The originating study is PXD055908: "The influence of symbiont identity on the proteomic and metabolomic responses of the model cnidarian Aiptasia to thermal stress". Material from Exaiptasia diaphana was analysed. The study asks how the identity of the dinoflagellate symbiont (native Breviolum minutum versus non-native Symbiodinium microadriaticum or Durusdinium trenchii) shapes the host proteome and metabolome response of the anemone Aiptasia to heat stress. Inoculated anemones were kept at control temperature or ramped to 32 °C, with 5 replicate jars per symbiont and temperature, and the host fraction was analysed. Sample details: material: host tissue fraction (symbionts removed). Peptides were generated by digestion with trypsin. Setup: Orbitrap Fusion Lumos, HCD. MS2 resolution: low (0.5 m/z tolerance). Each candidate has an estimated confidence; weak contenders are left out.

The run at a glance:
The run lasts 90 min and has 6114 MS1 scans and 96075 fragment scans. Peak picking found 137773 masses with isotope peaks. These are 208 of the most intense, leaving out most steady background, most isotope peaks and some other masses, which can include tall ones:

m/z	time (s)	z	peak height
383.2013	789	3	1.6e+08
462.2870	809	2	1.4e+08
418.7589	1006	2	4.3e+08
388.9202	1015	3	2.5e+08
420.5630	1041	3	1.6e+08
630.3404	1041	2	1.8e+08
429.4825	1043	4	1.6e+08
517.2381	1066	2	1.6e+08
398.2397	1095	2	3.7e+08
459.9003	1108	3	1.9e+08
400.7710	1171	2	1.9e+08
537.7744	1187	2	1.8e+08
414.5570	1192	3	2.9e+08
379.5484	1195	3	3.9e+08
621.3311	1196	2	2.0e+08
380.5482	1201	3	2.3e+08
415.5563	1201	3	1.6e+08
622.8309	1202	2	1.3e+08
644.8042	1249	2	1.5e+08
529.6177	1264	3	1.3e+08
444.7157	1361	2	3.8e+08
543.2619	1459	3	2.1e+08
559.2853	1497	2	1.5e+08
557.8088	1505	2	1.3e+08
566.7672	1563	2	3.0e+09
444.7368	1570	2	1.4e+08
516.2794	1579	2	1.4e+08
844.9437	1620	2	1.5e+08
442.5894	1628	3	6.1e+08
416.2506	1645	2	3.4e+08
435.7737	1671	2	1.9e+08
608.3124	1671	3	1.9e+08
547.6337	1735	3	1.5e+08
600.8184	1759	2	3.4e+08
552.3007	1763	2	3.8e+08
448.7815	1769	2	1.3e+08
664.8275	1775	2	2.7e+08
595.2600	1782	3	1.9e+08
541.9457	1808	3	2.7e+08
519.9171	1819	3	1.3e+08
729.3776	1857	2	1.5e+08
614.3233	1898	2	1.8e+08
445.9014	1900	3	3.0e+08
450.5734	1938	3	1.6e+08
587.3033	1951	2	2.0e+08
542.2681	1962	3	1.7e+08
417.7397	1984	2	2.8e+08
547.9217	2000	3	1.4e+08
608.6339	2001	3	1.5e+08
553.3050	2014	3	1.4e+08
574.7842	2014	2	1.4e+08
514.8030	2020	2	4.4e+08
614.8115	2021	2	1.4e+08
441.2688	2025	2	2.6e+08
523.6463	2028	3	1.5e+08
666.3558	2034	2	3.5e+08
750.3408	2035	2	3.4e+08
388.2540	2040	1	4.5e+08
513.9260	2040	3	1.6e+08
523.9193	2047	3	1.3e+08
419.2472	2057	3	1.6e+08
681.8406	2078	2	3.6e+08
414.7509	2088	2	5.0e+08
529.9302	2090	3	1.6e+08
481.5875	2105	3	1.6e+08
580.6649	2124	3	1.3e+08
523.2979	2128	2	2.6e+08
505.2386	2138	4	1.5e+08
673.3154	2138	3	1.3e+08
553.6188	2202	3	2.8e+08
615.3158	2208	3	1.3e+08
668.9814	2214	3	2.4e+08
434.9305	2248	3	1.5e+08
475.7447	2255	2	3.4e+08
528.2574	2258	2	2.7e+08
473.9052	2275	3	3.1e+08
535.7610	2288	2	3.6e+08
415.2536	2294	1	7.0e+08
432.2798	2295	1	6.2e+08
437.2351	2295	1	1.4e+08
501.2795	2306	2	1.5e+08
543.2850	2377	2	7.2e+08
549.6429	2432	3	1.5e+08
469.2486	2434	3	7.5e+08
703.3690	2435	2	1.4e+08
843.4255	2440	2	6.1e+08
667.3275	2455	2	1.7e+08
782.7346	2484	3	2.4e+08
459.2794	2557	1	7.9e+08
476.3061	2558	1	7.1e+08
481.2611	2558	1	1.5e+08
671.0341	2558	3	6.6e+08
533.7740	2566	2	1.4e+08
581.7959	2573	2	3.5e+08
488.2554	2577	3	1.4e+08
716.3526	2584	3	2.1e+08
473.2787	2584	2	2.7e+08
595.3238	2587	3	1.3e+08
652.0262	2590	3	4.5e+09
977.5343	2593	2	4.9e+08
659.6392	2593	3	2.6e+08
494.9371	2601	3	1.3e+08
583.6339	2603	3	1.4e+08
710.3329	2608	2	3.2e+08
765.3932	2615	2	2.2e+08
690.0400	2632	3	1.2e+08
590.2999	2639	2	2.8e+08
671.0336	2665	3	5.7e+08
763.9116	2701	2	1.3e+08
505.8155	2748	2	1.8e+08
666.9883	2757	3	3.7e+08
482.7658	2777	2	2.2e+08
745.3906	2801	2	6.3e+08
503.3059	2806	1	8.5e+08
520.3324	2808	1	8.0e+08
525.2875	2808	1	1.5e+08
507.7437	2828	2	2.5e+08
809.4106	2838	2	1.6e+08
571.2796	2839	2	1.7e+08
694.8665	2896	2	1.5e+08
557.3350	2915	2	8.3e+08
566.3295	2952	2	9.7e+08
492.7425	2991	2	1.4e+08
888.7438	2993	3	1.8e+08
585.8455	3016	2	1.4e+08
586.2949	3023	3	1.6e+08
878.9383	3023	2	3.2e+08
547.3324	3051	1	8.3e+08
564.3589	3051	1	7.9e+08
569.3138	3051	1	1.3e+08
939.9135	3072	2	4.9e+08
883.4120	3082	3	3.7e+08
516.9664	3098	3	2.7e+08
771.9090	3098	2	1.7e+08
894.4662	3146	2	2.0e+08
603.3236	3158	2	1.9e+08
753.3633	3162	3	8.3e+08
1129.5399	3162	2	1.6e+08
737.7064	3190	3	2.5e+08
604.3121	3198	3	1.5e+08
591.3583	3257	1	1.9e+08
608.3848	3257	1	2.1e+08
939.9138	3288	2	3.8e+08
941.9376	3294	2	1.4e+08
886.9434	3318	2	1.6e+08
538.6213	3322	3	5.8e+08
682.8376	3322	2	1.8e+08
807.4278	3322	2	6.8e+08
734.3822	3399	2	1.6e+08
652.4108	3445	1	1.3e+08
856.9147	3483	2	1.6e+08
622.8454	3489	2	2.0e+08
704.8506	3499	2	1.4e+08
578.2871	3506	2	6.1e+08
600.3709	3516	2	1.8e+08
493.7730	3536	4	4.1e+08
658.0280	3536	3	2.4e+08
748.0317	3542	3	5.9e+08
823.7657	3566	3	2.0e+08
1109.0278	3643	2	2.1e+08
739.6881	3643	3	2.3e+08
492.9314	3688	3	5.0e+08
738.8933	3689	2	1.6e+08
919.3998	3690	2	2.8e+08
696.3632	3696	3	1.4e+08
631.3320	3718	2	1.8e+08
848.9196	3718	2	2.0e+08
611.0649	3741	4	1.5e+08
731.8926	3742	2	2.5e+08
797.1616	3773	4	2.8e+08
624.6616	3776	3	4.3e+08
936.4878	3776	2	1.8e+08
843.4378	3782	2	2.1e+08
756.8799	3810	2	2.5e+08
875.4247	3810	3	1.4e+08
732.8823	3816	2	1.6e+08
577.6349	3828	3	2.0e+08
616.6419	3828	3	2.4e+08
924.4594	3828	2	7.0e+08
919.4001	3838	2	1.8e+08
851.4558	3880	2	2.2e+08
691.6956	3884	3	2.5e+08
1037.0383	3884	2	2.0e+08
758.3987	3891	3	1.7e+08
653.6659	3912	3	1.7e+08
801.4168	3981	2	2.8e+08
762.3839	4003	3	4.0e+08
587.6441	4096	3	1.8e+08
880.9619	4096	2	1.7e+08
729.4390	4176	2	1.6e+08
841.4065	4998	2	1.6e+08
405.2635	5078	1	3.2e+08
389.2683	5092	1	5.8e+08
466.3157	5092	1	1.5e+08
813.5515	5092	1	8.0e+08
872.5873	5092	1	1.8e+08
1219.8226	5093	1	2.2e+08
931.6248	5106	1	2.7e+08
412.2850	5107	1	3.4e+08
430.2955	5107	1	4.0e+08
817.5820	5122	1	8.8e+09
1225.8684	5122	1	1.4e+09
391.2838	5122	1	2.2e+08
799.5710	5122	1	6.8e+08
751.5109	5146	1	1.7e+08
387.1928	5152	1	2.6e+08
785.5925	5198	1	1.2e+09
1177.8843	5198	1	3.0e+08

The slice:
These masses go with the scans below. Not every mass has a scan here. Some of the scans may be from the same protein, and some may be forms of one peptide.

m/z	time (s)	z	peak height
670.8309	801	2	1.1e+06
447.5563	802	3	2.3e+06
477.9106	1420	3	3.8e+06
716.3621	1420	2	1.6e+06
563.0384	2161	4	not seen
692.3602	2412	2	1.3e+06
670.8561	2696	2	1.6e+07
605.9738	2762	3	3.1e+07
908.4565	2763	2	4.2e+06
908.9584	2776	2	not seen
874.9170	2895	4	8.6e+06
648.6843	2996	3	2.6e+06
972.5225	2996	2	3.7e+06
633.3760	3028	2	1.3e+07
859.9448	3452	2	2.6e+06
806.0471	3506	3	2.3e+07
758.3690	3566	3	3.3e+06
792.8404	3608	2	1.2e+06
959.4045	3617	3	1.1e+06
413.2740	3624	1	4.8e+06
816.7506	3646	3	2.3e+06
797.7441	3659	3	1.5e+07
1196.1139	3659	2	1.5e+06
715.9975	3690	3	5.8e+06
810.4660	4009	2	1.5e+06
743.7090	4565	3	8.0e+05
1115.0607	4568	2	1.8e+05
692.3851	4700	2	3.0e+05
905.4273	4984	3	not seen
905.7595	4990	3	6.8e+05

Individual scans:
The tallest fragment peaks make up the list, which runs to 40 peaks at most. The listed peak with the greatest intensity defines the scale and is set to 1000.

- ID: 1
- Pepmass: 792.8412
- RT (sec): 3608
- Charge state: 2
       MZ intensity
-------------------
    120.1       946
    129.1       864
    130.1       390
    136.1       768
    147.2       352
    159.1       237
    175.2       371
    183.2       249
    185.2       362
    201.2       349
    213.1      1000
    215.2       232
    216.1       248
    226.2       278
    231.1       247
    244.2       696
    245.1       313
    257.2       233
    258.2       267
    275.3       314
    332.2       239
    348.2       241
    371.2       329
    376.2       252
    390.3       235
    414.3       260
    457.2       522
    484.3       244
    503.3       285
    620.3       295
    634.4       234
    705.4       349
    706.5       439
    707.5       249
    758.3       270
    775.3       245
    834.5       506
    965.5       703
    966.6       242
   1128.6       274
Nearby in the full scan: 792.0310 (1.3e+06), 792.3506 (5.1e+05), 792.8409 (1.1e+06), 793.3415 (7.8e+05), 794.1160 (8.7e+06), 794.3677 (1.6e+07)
Assignment: no reliable match

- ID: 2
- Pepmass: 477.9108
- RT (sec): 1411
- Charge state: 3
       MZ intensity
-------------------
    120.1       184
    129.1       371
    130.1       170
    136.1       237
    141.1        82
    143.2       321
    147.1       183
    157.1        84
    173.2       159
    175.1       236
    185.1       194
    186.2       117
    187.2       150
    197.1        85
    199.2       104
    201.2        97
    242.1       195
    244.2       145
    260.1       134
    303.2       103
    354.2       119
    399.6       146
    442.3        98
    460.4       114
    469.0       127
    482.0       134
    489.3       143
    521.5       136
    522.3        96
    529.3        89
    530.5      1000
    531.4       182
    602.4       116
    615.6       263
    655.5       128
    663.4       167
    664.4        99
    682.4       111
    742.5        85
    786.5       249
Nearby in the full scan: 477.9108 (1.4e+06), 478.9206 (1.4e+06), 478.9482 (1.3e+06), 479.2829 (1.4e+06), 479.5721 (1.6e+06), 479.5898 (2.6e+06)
Assignment: DSGLPSQTDISRR
Estimated confidence: 99%
From: Cytochrome b-c1 complex subunit Rieske, mitochondrial (A0A913X283)
Assigned peaks: 157.1 y(1)-H2O; 175.1 y(1) or a(2); 185.1 b(2)-H2O; 242.1 b(3)-H2O; 260.1 b(3); 354.2 y(9)+++; 442.3 b(9)-H2O++ or a(5); 482.0 y(8)++; 530.5 y(9)++; 615.6 y(11)++; 786.5 b(8)

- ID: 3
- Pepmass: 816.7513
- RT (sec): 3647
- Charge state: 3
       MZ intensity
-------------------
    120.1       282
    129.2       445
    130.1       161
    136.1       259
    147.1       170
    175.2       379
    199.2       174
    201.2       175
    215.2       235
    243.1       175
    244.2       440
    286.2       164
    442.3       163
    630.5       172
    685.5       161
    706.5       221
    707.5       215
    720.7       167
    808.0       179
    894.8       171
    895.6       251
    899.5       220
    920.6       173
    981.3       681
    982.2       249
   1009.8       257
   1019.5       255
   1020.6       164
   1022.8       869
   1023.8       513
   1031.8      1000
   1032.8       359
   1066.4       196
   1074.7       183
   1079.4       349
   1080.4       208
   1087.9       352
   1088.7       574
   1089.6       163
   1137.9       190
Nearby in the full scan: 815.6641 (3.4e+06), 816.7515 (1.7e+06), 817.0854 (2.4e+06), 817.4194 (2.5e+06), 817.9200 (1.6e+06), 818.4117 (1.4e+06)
Assignment: KGPAPLNLEVPEH[+57.0215]SFDGDTLVVG
Estimated confidence: 30%
From: Cytochrome b-c1 complex subunit Rieske, mitochondrial (A0A913X283), if the peptide is right
Assigned peaks: 120.1 immonium F; 175.2 y(2); 706.5 y(13)-H2O++; 720.7 b(13)++; 894.8 b(16)++; 920.6 b(9); 981.3 b(18)++; 1009.8 y(10); 1019.5 b(10); 1020.6 b(10) isotope; 1022.8 b(19)-H2O++; 1031.8 b(19)++; 1074.7 y(20)-H2O++; 1087.9 b(20)++; 1137.9 b(21)++

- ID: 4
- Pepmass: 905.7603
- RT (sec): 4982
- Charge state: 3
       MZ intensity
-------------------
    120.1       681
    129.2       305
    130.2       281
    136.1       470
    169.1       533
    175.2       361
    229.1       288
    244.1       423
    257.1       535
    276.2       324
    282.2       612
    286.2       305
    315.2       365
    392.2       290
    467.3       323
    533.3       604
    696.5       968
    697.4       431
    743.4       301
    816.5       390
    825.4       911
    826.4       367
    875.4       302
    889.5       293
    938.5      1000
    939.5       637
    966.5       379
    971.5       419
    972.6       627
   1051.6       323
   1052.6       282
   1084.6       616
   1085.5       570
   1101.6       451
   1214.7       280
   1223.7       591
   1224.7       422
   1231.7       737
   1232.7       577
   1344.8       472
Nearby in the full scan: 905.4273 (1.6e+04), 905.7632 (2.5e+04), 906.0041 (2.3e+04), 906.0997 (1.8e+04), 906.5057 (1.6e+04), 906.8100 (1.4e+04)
Assignment: IDYYGGM[+15.9949]DATFQLGDILEYGTSLR as its M+1 isotope
Estimated confidence: 90%
From: Uncharacterized protein (A0A913Y5W4)
Assigned peaks: 120.1 immonium F; 136.1 immonium Y; 175.2 y(1); 229.1 b(2); 392.2 b(3); 533.3 y(5); 696.5 y(6); 697.4 y(6) isotope; 816.5 b(7); 825.4 y(7); 826.4 y(7) isotope; 938.5 y(8); 939.5 y(8) isotope; 1051.6 y(9); 1223.7 y(11); 1224.7 y(11) isotope

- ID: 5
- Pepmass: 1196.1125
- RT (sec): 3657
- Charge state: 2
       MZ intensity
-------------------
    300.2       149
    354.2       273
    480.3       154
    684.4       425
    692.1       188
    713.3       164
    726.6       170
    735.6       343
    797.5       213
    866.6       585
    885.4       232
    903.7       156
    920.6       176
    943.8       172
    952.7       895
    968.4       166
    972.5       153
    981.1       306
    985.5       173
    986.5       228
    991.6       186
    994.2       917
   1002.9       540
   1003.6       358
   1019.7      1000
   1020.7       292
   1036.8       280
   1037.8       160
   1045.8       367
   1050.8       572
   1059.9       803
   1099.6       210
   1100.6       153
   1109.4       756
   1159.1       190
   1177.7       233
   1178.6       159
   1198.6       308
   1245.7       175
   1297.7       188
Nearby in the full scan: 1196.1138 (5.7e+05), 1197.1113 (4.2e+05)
Assignment: KGPAPLNLEVPEHSFDGDTLVVG
Estimated confidence: 99%
From: Cytochrome b-c1 complex subunit Rieske, mitochondrial (A0A913X283)
Assigned peaks: 354.2 b(4); 692.1 b(13)++; 735.6 b(14)++; 866.6 b(16)++; 903.7 b(9)-NH3; 920.6 b(9); 952.7 b(18)++; 991.6 a(10); 1019.7 b(10); 1020.7 b(10) isotope; 1059.9 b(20)++; 1099.6 b(11)-NH3; 1100.6 b(11)-NH3 isotope; 1109.4 b(21)++; 1245.7 b(12)

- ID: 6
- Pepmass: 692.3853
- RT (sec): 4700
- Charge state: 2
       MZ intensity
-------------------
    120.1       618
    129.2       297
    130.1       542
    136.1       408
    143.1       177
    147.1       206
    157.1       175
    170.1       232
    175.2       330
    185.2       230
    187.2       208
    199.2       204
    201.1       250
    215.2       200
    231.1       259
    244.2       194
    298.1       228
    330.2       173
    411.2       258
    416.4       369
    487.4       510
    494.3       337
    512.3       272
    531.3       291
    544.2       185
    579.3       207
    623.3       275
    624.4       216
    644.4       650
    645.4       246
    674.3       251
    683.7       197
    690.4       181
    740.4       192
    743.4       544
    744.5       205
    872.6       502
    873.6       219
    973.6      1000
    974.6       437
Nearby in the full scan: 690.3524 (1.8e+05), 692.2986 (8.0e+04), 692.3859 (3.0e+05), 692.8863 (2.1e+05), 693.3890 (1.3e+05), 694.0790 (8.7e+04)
Assignment: [-17.0265]-QWITEVLDKLR
Estimated confidence: 99%
From: CCR4-NOT transcription complex subunit 3 (A0A913YPT4)
Assigned peaks: 157.1 y(1)-H2O; 175.2 y(1); 298.1 b(2); 411.2 b(3); 416.4 y(3); 487.4 y(8)++; 494.3 b(4)-H2O; 512.3 b(4); 531.3 y(4); 623.3 b(5)-H2O; 644.4 y(5); 645.4 y(5) isotope; 683.7 precursor-H2O++; 740.4 b(6); 743.4 y(6); 744.5 y(6) isotope; 872.6 y(7); 873.6 y(7) isotope; 973.6 y(8); 974.6 y(8) isotope

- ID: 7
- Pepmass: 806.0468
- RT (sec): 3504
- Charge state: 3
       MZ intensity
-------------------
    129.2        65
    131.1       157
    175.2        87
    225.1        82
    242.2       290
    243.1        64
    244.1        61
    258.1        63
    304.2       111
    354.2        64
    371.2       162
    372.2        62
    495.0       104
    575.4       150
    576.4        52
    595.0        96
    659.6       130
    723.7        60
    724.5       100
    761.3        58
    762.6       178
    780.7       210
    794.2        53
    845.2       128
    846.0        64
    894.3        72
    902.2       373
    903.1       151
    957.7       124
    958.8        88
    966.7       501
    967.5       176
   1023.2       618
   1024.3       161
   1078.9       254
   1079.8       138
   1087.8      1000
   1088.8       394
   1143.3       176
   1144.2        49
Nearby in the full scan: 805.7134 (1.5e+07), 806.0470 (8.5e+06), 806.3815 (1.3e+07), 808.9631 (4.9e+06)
Assignment: LQELENELEEAEARADAAEER as its M+1 isotope
Estimated confidence: 90%
From: Tropomyosin (A0A913Y901)
Assigned peaks: 175.2 y(1); 225.1 b(2)-NH3; 242.2 b(2); 304.2 y(2); 354.2 b(3)-NH3; 371.2 b(3); 495.0 y(9)++; 575.4 y(5); 576.4 y(5) isotope; 595.0 y(11)++; 659.6 y(12)++; 723.7 y(13)++; 761.3 y(7); 780.7 y(14)++; 845.2 y(15)++; 902.2 y(16)++; 957.7 y(17)-H2O++; 966.7 y(17)++; 1023.2 y(18)++; 1087.8 y(19)++

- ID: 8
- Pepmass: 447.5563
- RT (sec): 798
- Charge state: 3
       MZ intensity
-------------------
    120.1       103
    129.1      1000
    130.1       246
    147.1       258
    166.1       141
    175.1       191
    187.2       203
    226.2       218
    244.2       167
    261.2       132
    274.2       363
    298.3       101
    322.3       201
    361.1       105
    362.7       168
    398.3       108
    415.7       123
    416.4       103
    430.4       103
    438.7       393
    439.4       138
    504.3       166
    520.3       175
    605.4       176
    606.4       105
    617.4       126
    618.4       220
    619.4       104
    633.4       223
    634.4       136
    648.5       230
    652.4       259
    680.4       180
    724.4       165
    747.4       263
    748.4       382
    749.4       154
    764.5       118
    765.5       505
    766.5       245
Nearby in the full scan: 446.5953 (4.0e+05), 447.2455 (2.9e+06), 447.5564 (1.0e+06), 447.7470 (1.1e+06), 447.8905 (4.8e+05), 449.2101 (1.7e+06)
Assignment: HRTAEEIDDVR
Estimated confidence: 99%
From: Cytochrome b-c1 complex subunit Rieske, mitochondrial (A0A913X283)
Assigned peaks: 175.1 y(1); 274.2 y(2); 298.3 b(5)++; 362.7 b(6)++; 438.7 y(7)++; 504.3 y(4); 617.4 y(5); 724.4 b(6)

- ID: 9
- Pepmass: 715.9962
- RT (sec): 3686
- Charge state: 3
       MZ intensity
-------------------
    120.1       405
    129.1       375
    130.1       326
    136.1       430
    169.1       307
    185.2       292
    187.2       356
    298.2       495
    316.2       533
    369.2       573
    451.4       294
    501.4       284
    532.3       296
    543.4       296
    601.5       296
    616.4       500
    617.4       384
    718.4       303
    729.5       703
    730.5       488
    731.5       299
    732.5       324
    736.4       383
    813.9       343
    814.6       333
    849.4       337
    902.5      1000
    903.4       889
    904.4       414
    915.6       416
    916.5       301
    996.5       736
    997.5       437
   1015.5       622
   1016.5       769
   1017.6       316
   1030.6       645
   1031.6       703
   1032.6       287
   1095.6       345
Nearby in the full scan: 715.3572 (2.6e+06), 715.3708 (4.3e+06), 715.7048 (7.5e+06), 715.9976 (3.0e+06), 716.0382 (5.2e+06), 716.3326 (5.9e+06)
Assignment: no confident match

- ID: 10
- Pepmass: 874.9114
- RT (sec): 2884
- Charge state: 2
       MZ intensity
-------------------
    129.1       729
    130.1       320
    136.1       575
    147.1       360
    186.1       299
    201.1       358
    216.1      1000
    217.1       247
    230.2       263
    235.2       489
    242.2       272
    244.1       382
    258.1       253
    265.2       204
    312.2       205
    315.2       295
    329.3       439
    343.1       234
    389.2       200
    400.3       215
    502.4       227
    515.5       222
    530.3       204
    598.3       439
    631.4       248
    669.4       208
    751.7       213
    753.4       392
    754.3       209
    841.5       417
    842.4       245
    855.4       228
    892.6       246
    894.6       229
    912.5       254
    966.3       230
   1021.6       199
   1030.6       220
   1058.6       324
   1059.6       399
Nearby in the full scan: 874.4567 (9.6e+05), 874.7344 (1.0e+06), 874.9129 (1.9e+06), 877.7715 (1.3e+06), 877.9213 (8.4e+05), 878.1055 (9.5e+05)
Assignment: AEC[+57.0215]SLEFAPITGNDPK
Estimated confidence: 99%
From: GOLD domain-containing protein (A0A913XZW1)
Assigned peaks: 129.1 y(1)-H2O; 147.1 y(1); 201.1 b(2); 244.1 y(2); 343.1 b(3)-H2O; 530.3 y(5); 631.4 y(6); 841.5 y(8); 842.4 y(8) isotope; 894.6 y(9)-H2O; 912.5 y(9); 1059.6 y(10)

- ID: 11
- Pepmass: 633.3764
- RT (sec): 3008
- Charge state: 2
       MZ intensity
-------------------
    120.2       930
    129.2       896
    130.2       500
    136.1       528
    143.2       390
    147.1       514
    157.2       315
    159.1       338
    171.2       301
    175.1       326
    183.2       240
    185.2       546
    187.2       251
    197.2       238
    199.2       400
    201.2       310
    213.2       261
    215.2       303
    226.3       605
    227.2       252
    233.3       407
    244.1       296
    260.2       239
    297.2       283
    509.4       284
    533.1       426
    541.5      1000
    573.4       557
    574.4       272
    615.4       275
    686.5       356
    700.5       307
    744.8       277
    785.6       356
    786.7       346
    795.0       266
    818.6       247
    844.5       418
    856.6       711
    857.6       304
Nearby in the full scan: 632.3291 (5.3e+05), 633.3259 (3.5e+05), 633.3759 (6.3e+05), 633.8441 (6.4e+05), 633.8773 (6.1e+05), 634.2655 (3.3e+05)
Assignment: IAPQAVLPDLTK
Estimated confidence: 99%
From: Uncharacterized protein (A0A913Y5W4)
Assigned peaks: 129.2 y(1)-H2O; 147.1 y(1); 157.2 a(2); 185.2 b(2); 541.5 y(10)++; 573.4 y(5); 574.4 y(5) isotope; 686.5 y(6); 785.6 y(7); 856.6 y(8); 857.6 y(8) isotope

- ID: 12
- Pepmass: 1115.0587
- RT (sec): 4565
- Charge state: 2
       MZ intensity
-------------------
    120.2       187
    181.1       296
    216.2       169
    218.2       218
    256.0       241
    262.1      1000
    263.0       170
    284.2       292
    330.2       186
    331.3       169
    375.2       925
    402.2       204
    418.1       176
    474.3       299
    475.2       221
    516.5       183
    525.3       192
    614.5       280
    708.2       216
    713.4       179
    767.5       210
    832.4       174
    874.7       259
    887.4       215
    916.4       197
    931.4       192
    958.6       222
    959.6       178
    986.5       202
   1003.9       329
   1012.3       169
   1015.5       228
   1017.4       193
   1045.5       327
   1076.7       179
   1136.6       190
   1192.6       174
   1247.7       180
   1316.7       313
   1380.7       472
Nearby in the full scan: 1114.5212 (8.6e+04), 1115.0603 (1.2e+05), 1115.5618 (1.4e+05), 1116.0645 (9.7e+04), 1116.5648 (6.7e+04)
Assignment: NM[+15.9949]LVDFLSTM[+15.9949]SASADVLALAK
Estimated confidence: 99%
From: Cytochrome b-c1 complex subunit Rieske, mitochondrial (A0A913X283)
Assigned peaks: 120.2 immonium F; 218.2 y(2); 262.1 b(2); 331.3 y(3); 375.2 b(3); 402.2 y(4); 474.3 b(4); 614.5 y(6); 832.4 b(7)-NH3; 887.4 y(9); 958.6 y(10); 1045.5 y(11); 1192.6 y(12); 1380.7 y(14)

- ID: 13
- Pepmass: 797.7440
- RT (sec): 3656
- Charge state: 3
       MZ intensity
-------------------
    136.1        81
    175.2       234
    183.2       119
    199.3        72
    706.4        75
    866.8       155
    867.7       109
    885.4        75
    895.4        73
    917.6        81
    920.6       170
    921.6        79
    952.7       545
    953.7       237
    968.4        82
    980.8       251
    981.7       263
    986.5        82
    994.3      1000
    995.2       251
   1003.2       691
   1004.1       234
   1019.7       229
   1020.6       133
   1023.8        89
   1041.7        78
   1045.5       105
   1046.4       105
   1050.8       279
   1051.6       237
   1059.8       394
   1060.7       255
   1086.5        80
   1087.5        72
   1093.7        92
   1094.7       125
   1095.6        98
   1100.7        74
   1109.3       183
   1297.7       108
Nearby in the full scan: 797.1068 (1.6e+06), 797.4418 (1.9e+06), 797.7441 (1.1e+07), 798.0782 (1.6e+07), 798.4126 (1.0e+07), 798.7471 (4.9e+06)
The same neutral mass as scan 5, at another charge and at about the same time. Recurring here: scan 5's b(9), b(16)++, b(18)++, b(20)++ and b(21)++.
Assignment: KGPAPLNLEVPEHSFDGDTLVVG
Estimated confidence: 90%
From: Cytochrome b-c1 complex subunit Rieske, mitochondrial (A0A913X283)
Assigned peaks: 175.2 y(2); 866.8 b(16)++; 895.4 b(17)++; 920.6 b(9); 921.6 b(9) isotope; 952.7 b(18)++; 994.3 b(19)-H2O++; 1003.2 b(19)++; 1019.7 b(10) or y(19)++; 1050.8 b(20)-H2O++; 1059.8 b(20)++; 1094.7 y(21)-H2O++; 1109.3 b(21)++

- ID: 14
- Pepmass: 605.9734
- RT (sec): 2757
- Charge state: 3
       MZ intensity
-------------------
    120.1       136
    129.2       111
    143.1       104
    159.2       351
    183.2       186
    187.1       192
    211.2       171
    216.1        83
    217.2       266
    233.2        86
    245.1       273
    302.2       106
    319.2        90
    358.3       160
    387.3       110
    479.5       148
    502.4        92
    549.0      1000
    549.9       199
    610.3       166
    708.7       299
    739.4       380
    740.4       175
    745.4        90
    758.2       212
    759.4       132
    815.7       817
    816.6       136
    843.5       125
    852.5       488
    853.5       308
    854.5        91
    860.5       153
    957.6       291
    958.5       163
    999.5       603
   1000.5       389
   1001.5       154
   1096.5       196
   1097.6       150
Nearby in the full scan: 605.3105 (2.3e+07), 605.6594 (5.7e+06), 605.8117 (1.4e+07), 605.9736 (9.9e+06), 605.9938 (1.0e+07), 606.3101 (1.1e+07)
Assignment: SVDVSTLRDPEDDLVR
Estimated confidence: 90%
From: Cytochrome b-c1 complex subunit Rieske, mitochondrial (A0A913X283)
Assigned peaks: 159.2 a(2); 187.1 b(2); 302.2 b(3); 387.3 y(3); 502.4 y(4); 708.7 y(12)++; 758.2 y(13)++; 815.7 y(14)++; 843.5 y(7); 1096.5 y(9)-H2O; 1097.6 y(9)-H2O isotope

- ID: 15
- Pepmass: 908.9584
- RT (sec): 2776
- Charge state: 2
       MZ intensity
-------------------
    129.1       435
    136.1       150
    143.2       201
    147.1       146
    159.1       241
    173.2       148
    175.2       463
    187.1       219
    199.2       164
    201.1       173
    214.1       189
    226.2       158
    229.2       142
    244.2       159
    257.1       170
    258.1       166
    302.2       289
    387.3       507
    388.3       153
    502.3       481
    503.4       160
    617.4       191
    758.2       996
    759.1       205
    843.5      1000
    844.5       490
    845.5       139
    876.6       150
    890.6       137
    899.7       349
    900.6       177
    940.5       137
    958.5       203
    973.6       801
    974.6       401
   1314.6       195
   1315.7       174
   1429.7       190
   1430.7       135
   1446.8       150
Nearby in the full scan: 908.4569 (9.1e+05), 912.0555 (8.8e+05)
Assignment: SVDVSTLRDPEDDLVR as its M+1 isotope
Estimated confidence: 99%
From: Cytochrome b-c1 complex subunit Rieske, mitochondrial (A0A913X283)
Assigned peaks: 159.1 a(2); 175.2 y(1); 187.1 b(2); 257.1 y(2)-NH3; 302.2 b(3); 387.3 y(3); 388.3 y(3) isotope; 502.3 y(4); 503.4 y(4) isotope; 617.4 y(5); 758.2 y(13)++; 843.5 y(7); 844.5 y(7) isotope; 899.7 precursor-H2O++; 940.5 y(8)-H2O; 958.5 y(8); 973.6 b(9); 974.6 b(9) isotope; 1314.6 b(12); 1315.7 b(12) isotope; 1429.7 b(13); 1430.7 b(13) isotope

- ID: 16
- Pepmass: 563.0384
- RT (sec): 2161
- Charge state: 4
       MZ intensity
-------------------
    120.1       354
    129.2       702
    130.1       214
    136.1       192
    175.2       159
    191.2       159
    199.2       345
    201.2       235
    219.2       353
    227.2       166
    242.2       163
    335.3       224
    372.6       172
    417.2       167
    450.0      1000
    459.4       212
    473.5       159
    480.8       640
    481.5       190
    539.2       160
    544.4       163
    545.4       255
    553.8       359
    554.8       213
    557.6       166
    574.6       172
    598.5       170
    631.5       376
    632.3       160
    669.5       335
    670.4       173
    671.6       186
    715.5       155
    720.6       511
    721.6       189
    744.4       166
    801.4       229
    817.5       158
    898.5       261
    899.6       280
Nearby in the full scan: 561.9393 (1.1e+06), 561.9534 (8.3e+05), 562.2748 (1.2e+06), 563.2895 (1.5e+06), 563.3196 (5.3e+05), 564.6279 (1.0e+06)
Assignment: no reliable match

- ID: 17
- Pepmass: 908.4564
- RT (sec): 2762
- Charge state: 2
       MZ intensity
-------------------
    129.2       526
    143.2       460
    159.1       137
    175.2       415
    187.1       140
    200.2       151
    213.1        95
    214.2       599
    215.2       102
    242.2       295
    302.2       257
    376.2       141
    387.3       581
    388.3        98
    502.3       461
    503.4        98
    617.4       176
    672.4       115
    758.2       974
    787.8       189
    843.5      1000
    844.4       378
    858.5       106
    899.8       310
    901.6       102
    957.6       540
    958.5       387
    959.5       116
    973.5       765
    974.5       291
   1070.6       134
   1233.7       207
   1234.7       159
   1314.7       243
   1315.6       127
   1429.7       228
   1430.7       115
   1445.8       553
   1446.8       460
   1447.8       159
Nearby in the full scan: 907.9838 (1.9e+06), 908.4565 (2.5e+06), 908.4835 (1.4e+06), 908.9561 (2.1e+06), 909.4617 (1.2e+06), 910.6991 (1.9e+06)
The same neutral mass as scan 14, at another charge and at about the same time. Shared peaks include that scan's b(2), b(3), y(3), y(4), y(7) and y(13)++.
Assignment: SVDVSTLRDPEDDLVR
Estimated confidence: 99%
From: Cytochrome b-c1 complex subunit Rieske, mitochondrial (A0A913X283)
Assigned peaks: 159.1 a(2); 175.2 y(1); 187.1 b(2); 302.2 b(3); 387.3 y(3); 388.3 y(3) isotope; 502.3 y(4); 503.4 y(4) isotope; 617.4 y(5); 758.2 y(13)++; 843.5 y(7); 844.4 y(7) isotope; 858.5 b(8); 899.8 precursor-H2O++; 958.5 y(8); 959.5 y(8) isotope; 973.5 b(9); 974.5 b(9) isotope; 1070.6 b(10); 1314.7 b(12); 1315.6 b(12) isotope; 1429.7 b(13); 1430.7 b(13) isotope

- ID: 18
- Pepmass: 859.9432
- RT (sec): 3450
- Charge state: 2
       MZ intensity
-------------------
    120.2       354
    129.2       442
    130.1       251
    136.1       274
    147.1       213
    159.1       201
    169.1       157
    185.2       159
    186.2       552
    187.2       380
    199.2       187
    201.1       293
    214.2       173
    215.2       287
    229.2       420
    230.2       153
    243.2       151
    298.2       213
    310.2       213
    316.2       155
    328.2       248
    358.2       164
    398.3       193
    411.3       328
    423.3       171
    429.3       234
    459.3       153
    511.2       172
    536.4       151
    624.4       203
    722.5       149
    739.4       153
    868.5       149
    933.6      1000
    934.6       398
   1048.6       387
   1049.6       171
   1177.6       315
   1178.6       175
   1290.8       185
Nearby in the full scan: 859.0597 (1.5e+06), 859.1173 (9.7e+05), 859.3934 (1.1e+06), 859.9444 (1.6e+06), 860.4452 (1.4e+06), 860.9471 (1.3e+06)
Assignment: IDVTLEDPNGEILYK
Estimated confidence: 99%
From: GOLD domain-containing protein (A0A913XZW1)
Assigned peaks: 129.2 y(1)-H2O; 136.1 immonium Y; 147.1 y(1); 201.1 a(2); 229.2 b(2); 310.2 y(2) or b(3)-H2O; 328.2 b(3); 411.3 b(4)-H2O; 423.3 y(3); 429.3 b(4); 536.4 y(4); 722.5 y(6); 933.6 y(8); 934.6 y(8) isotope; 1048.6 y(9); 1049.6 y(9) isotope; 1177.6 y(10); 1178.6 y(10) isotope; 1290.8 y(11)

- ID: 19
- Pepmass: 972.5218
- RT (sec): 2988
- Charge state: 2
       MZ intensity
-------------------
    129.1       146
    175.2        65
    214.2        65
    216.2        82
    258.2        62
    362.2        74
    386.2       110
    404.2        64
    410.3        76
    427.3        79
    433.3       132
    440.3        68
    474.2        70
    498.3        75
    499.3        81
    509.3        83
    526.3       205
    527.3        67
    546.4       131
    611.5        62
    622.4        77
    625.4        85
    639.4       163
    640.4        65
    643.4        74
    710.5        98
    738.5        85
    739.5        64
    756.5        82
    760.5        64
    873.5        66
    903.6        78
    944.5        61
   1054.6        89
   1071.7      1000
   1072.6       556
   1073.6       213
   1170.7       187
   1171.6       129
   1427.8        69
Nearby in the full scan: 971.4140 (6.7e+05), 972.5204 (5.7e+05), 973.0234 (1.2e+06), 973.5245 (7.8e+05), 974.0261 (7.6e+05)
Assignment: TSQSLGSLVPASGNVIATNK
Estimated confidence: 90%
From: Cytochrome b-c1 complex subunit Rieske, mitochondrial (A0A913X283)
Assigned peaks: 129.1 y(1)-H2O; 362.2 y(3); 386.2 b(4)-H2O; 404.2 b(4); 433.3 y(4); 499.3 b(5)-H2O; 546.4 y(5); 643.4 b(7)-H2O; 756.5 b(8)-H2O; 873.5 b(9); 903.6 y(9); 1054.6 y(11)-NH3; 1071.7 y(11); 1072.6 y(11) isotope; 1170.7 y(12); 1171.6 y(12) isotope; 1427.8 y(15)

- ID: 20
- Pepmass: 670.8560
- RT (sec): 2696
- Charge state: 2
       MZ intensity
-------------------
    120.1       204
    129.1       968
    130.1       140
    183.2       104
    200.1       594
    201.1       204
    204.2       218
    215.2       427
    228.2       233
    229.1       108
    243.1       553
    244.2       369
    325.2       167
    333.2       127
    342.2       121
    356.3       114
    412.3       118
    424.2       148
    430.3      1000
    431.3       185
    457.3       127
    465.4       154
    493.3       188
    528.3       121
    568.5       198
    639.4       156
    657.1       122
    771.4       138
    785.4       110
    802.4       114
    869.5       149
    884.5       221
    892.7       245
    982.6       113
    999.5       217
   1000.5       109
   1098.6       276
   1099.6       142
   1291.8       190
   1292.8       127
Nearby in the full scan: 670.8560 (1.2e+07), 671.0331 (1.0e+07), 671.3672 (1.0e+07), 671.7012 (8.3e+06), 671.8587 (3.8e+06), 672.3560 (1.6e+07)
Assignment: IEVDLNNIPEGK
Estimated confidence: 99%
From: Cytochrome b-c1 complex subunit Rieske, mitochondrial (A0A913X283)
Assigned peaks: 129.1 y(1)-H2O; 204.2 y(2); 215.2 a(2); 243.1 b(2); 325.2 b(3)-NH3; 333.2 y(3); 342.2 b(3); 412.3 y(4)-H2O; 430.3 y(4); 431.3 y(4) isotope; 457.3 b(4); 639.4 y(6)-H2O; 771.4 y(7); 884.5 y(8); 982.6 y(9)-NH3; 999.5 y(9); 1000.5 y(9) isotope; 1098.6 y(10); 1099.6 y(10) isotope

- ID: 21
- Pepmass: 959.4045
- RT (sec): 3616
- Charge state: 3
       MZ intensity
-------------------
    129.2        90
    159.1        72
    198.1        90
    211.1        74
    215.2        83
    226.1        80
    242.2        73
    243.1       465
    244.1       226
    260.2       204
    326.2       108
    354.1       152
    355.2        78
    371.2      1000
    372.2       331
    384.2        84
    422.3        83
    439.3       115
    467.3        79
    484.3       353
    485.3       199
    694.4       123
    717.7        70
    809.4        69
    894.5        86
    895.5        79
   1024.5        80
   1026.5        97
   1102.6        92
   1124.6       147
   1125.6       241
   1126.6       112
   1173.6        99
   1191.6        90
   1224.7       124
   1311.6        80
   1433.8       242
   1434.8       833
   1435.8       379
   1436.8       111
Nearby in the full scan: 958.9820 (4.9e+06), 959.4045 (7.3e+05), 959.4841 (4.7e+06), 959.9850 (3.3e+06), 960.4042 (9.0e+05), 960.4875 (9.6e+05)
Assignment: LSQQNLIDC[+57.0215]SWGYGNNGC[+57.0215]DGGEEFR
Estimated confidence: 90%
From: Uncharacterized protein (A0A913Y5W4)
Assigned peaks: 159.1 immonium W; 226.1 y(3)++; 439.3 b(4)-H2O; 694.4 y(6); 809.4 y(7); 894.5 b(8)-H2O or y(16)-NH3++; 1026.5 y(9); 1311.6 y(12)

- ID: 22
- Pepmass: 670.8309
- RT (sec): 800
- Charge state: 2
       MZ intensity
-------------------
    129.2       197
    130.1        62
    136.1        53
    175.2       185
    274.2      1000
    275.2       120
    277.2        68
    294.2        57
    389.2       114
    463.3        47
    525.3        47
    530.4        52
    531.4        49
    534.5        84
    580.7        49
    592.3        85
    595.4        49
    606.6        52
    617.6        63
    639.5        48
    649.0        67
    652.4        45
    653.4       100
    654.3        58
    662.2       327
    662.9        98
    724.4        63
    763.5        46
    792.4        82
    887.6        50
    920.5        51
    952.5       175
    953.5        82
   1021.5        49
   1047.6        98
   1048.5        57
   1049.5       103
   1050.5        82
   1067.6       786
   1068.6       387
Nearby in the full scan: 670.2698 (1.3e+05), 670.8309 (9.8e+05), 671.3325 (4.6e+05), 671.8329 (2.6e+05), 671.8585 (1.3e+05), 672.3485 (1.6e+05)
Same neutral mass as scan 8, at another charge and at about the same time. Shared peaks include that scan's b(6), y(1) and y(2).
Assignment: HRTAEEIDDVR
Estimated confidence: 99%
From: Cytochrome b-c1 complex subunit Rieske, mitochondrial (A0A913X283)
Assigned peaks: 175.2 y(1); 274.2 y(2); 277.2 b(2)-NH3; 294.2 b(2); 389.2 y(3); 534.5 b(9)++; 595.4 b(5); 662.2 precursor-H2O++; 724.4 b(6); 952.5 b(8); 953.5 b(8) isotope; 1047.6 y(9); 1048.5 y(9) isotope; 1049.5 b(9)-H2O; 1067.6 b(9); 1068.6 b(9) isotope

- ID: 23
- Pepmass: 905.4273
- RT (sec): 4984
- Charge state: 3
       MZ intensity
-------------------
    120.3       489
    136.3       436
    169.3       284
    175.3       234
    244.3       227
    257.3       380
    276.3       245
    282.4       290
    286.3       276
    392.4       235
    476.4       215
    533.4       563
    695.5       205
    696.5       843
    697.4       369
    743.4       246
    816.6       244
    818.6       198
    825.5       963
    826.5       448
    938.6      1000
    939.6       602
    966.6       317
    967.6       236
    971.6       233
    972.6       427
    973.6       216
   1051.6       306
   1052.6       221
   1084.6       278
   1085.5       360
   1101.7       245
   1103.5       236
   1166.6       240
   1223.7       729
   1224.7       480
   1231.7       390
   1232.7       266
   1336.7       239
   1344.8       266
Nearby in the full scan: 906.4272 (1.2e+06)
Assignment: IDYYGGM[+15.9949]DATFQLGDILEYGTSLR
Estimated confidence: 99%
From: Uncharacterized protein (A0A913Y5W4)
Assigned peaks: 120.3 immonium F; 136.3 immonium Y; 175.3 y(1); 392.4 b(3); 476.4 y(4); 533.4 y(5); 696.5 y(6); 697.4 y(6) isotope; 825.5 y(7); 826.5 y(7) isotope; 938.6 y(8); 939.6 y(8) isotope; 1051.6 y(9); 1052.6 y(9) isotope; 1085.5 b(10)-H2O; 1103.5 b(10); 1166.6 y(10); 1223.7 y(11); 1224.7 y(11) isotope; 1336.7 y(12)

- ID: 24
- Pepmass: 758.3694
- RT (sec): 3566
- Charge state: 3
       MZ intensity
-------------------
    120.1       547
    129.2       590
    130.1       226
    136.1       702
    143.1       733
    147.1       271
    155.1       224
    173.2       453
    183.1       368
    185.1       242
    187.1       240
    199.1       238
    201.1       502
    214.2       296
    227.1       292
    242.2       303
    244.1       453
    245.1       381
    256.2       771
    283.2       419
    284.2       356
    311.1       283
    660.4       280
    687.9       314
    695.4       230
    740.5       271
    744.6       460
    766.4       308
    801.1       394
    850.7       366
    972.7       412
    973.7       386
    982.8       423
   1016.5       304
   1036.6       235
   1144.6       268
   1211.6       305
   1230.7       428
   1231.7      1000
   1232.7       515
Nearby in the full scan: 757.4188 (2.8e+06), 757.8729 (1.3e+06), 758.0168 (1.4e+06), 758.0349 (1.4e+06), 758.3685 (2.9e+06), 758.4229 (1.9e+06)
Assignment: no reliable match

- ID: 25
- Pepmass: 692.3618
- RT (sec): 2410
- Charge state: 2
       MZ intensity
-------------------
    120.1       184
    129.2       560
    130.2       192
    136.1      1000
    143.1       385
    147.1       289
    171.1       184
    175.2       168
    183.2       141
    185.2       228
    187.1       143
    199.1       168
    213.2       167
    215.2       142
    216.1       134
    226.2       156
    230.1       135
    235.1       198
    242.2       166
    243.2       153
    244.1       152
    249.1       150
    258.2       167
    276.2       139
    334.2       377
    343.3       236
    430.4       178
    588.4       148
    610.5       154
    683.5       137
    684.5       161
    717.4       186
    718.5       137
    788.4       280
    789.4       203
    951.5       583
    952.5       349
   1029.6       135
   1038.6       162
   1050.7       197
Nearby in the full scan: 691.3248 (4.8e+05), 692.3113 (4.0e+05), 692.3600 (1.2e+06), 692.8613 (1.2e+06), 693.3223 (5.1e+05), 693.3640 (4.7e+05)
Assignment: GIYVYAEASSPVK
Estimated confidence: 99%
From: Metalloendopeptidase (A0A913X1W8)
Assigned peaks: 129.2 y(1)-H2O; 136.1 immonium Y; 143.1 a(2); 147.1 y(1); 171.1 b(2); 334.2 b(3); 343.3 y(3); 430.4 y(4); 588.4 y(6); 683.5 precursor-H2O++; 717.4 y(7); 788.4 y(8); 951.5 y(9); 952.5 y(9) isotope; 1050.7 y(10)

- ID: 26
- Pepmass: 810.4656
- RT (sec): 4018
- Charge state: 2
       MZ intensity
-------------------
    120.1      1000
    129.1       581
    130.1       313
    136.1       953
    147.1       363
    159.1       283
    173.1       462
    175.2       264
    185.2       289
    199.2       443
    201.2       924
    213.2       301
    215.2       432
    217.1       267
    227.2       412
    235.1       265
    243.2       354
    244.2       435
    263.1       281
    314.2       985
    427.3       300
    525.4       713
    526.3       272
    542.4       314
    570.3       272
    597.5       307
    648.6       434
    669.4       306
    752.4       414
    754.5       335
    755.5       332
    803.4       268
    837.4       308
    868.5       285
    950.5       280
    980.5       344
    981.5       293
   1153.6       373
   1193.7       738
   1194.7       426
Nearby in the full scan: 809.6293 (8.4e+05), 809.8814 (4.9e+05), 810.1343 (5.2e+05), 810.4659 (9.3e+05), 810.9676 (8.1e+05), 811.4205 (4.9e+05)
Assignment: SLIIPDEDLVPALPK
Estimated confidence: 99%
From: Tudor domain-containing protein 7 (A0A913YF87)
Assigned peaks: 129.1 y(1)-H2O; 147.1 y(1); 173.1 a(2); 201.2 b(2); 244.2 y(2); 314.2 b(3); 427.3 b(4); 525.4 y(5); 526.3 y(5) isotope; 597.5 y(11)++; 1193.7 y(11); 1194.7 y(11) isotope

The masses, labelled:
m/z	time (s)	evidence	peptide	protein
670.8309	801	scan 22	HRTAEEIDDVR	Cytochrome b-c1 complex subunit Rieske, mitochondrial (A0A913X283)
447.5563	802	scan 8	HRTAEEIDDVR	Cytochrome b-c1 complex subunit Rieske, mitochondrial (A0A913X283)
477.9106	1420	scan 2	DSGLPSQTDISRR	Cytochrome b-c1 complex subunit Rieske, mitochondrial (A0A913X283)
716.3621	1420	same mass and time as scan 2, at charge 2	DSGLPSQTDISRR	Cytochrome b-c1 complex subunit Rieske, mitochondrial (A0A913X283)
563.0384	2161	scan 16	unassigned	-
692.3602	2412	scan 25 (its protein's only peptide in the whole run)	GIYVYAEASSPVK	Metalloendopeptidase (A0A913X1W8) (rests on one peptide)
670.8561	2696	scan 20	IEVDLNNIPEGK	Cytochrome b-c1 complex subunit Rieske, mitochondrial (A0A913X283)
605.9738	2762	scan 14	SVDVSTLRDPEDDLVR	Cytochrome b-c1 complex subunit Rieske, mitochondrial (A0A913X283)
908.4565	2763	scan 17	SVDVSTLRDPEDDLVR	Cytochrome b-c1 complex subunit Rieske, mitochondrial (A0A913X283)
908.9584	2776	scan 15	SVDVSTLRDPEDDLVR as its M+1 isotope	Cytochrome b-c1 complex subunit Rieske, mitochondrial (A0A913X283)
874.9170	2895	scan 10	AEC[+57.0215]SLEFAPITGNDPK	GOLD domain-containing protein (A0A913XZW1)
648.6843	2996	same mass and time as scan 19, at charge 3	TSQSLGSLVPASGNVIATNK	Cytochrome b-c1 complex subunit Rieske, mitochondrial (A0A913X283)
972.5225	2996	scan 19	TSQSLGSLVPASGNVIATNK	Cytochrome b-c1 complex subunit Rieske, mitochondrial (A0A913X283)
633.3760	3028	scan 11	IAPQAVLPDLTK	Uncharacterized protein (A0A913Y5W4)
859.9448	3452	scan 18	IDVTLEDPNGEILYK	GOLD domain-containing protein (A0A913XZW1)
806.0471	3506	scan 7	LQELENELEEAEARADAAEER as its M+1 isotope	Tropomyosin (A0A913Y901)
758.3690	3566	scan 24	unassigned	-
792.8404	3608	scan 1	unassigned	-
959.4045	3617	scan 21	LSQQNLIDC[+57.0215]SWGYGNNGC[+57.0215]DGGEEFR	Uncharacterized protein (A0A913Y5W4)
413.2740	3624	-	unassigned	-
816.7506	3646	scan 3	KGPAPLNLEVPEH[+57.0215]SFDGDTLVVG (only a guess)	Cytochrome b-c1 complex subunit Rieske, mitochondrial (A0A913X283), if the peptide is right
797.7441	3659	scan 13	KGPAPLNLEVPEHSFDGDTLVVG	Cytochrome b-c1 complex subunit Rieske, mitochondrial (A0A913X283)
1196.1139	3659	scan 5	KGPAPLNLEVPEHSFDGDTLVVG	Cytochrome b-c1 complex subunit Rieske, mitochondrial (A0A913X283)
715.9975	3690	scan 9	unassigned	-
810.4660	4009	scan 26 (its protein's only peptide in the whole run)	SLIIPDEDLVPALPK	Tudor domain-containing protein 7 (A0A913YF87) (rests on one peptide)
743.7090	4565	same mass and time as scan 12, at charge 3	NM[+15.9949]LVDFLSTM[+15.9949]SASADVLALAK	Cytochrome b-c1 complex subunit Rieske, mitochondrial (A0A913X283)
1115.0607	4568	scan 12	NM[+15.9949]LVDFLSTM[+15.9949]SASADVLALAK	Cytochrome b-c1 complex subunit Rieske, mitochondrial (A0A913X283)
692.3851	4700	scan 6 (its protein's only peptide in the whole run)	[-17.0265]-QWITEVLDKLR	CCR4-NOT transcription complex subunit 3 (A0A913YPT4) (rests on one peptide)
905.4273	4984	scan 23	IDYYGGM[+15.9949]DATFQLGDILEYGTSLR	Uncharacterized protein (A0A913Y5W4)
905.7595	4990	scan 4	IDYYGGM[+15.9949]DATFQLGDILEYGTSLR as its M+1 isotope	Uncharacterized protein (A0A913Y5W4)

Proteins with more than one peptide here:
- Scans 2, 5, 8, 12, 13, 14, 15, 17, 19, 20 and 22: 7 peptides of Cytochrome b-c1 complex subunit Rieske, mitochondrial (A0A913X283). These scans cover residues 48-67, 96-108, 128-160, 175-201 and 248-270 of its 270 residues. Scan 3 may belong here too.
- Scans 4, 11, 21 and 23: 3 peptides of Uncharacterized protein (A0A913Y5W4). These scans cover residues 60-83, 109-120 and 371-395 of its 543 residues.
- Scans 10 and 18: 2 peptides of GOLD domain-containing protein (A0A913XZW1). These scans cover residues 39-69 of its 203 residues.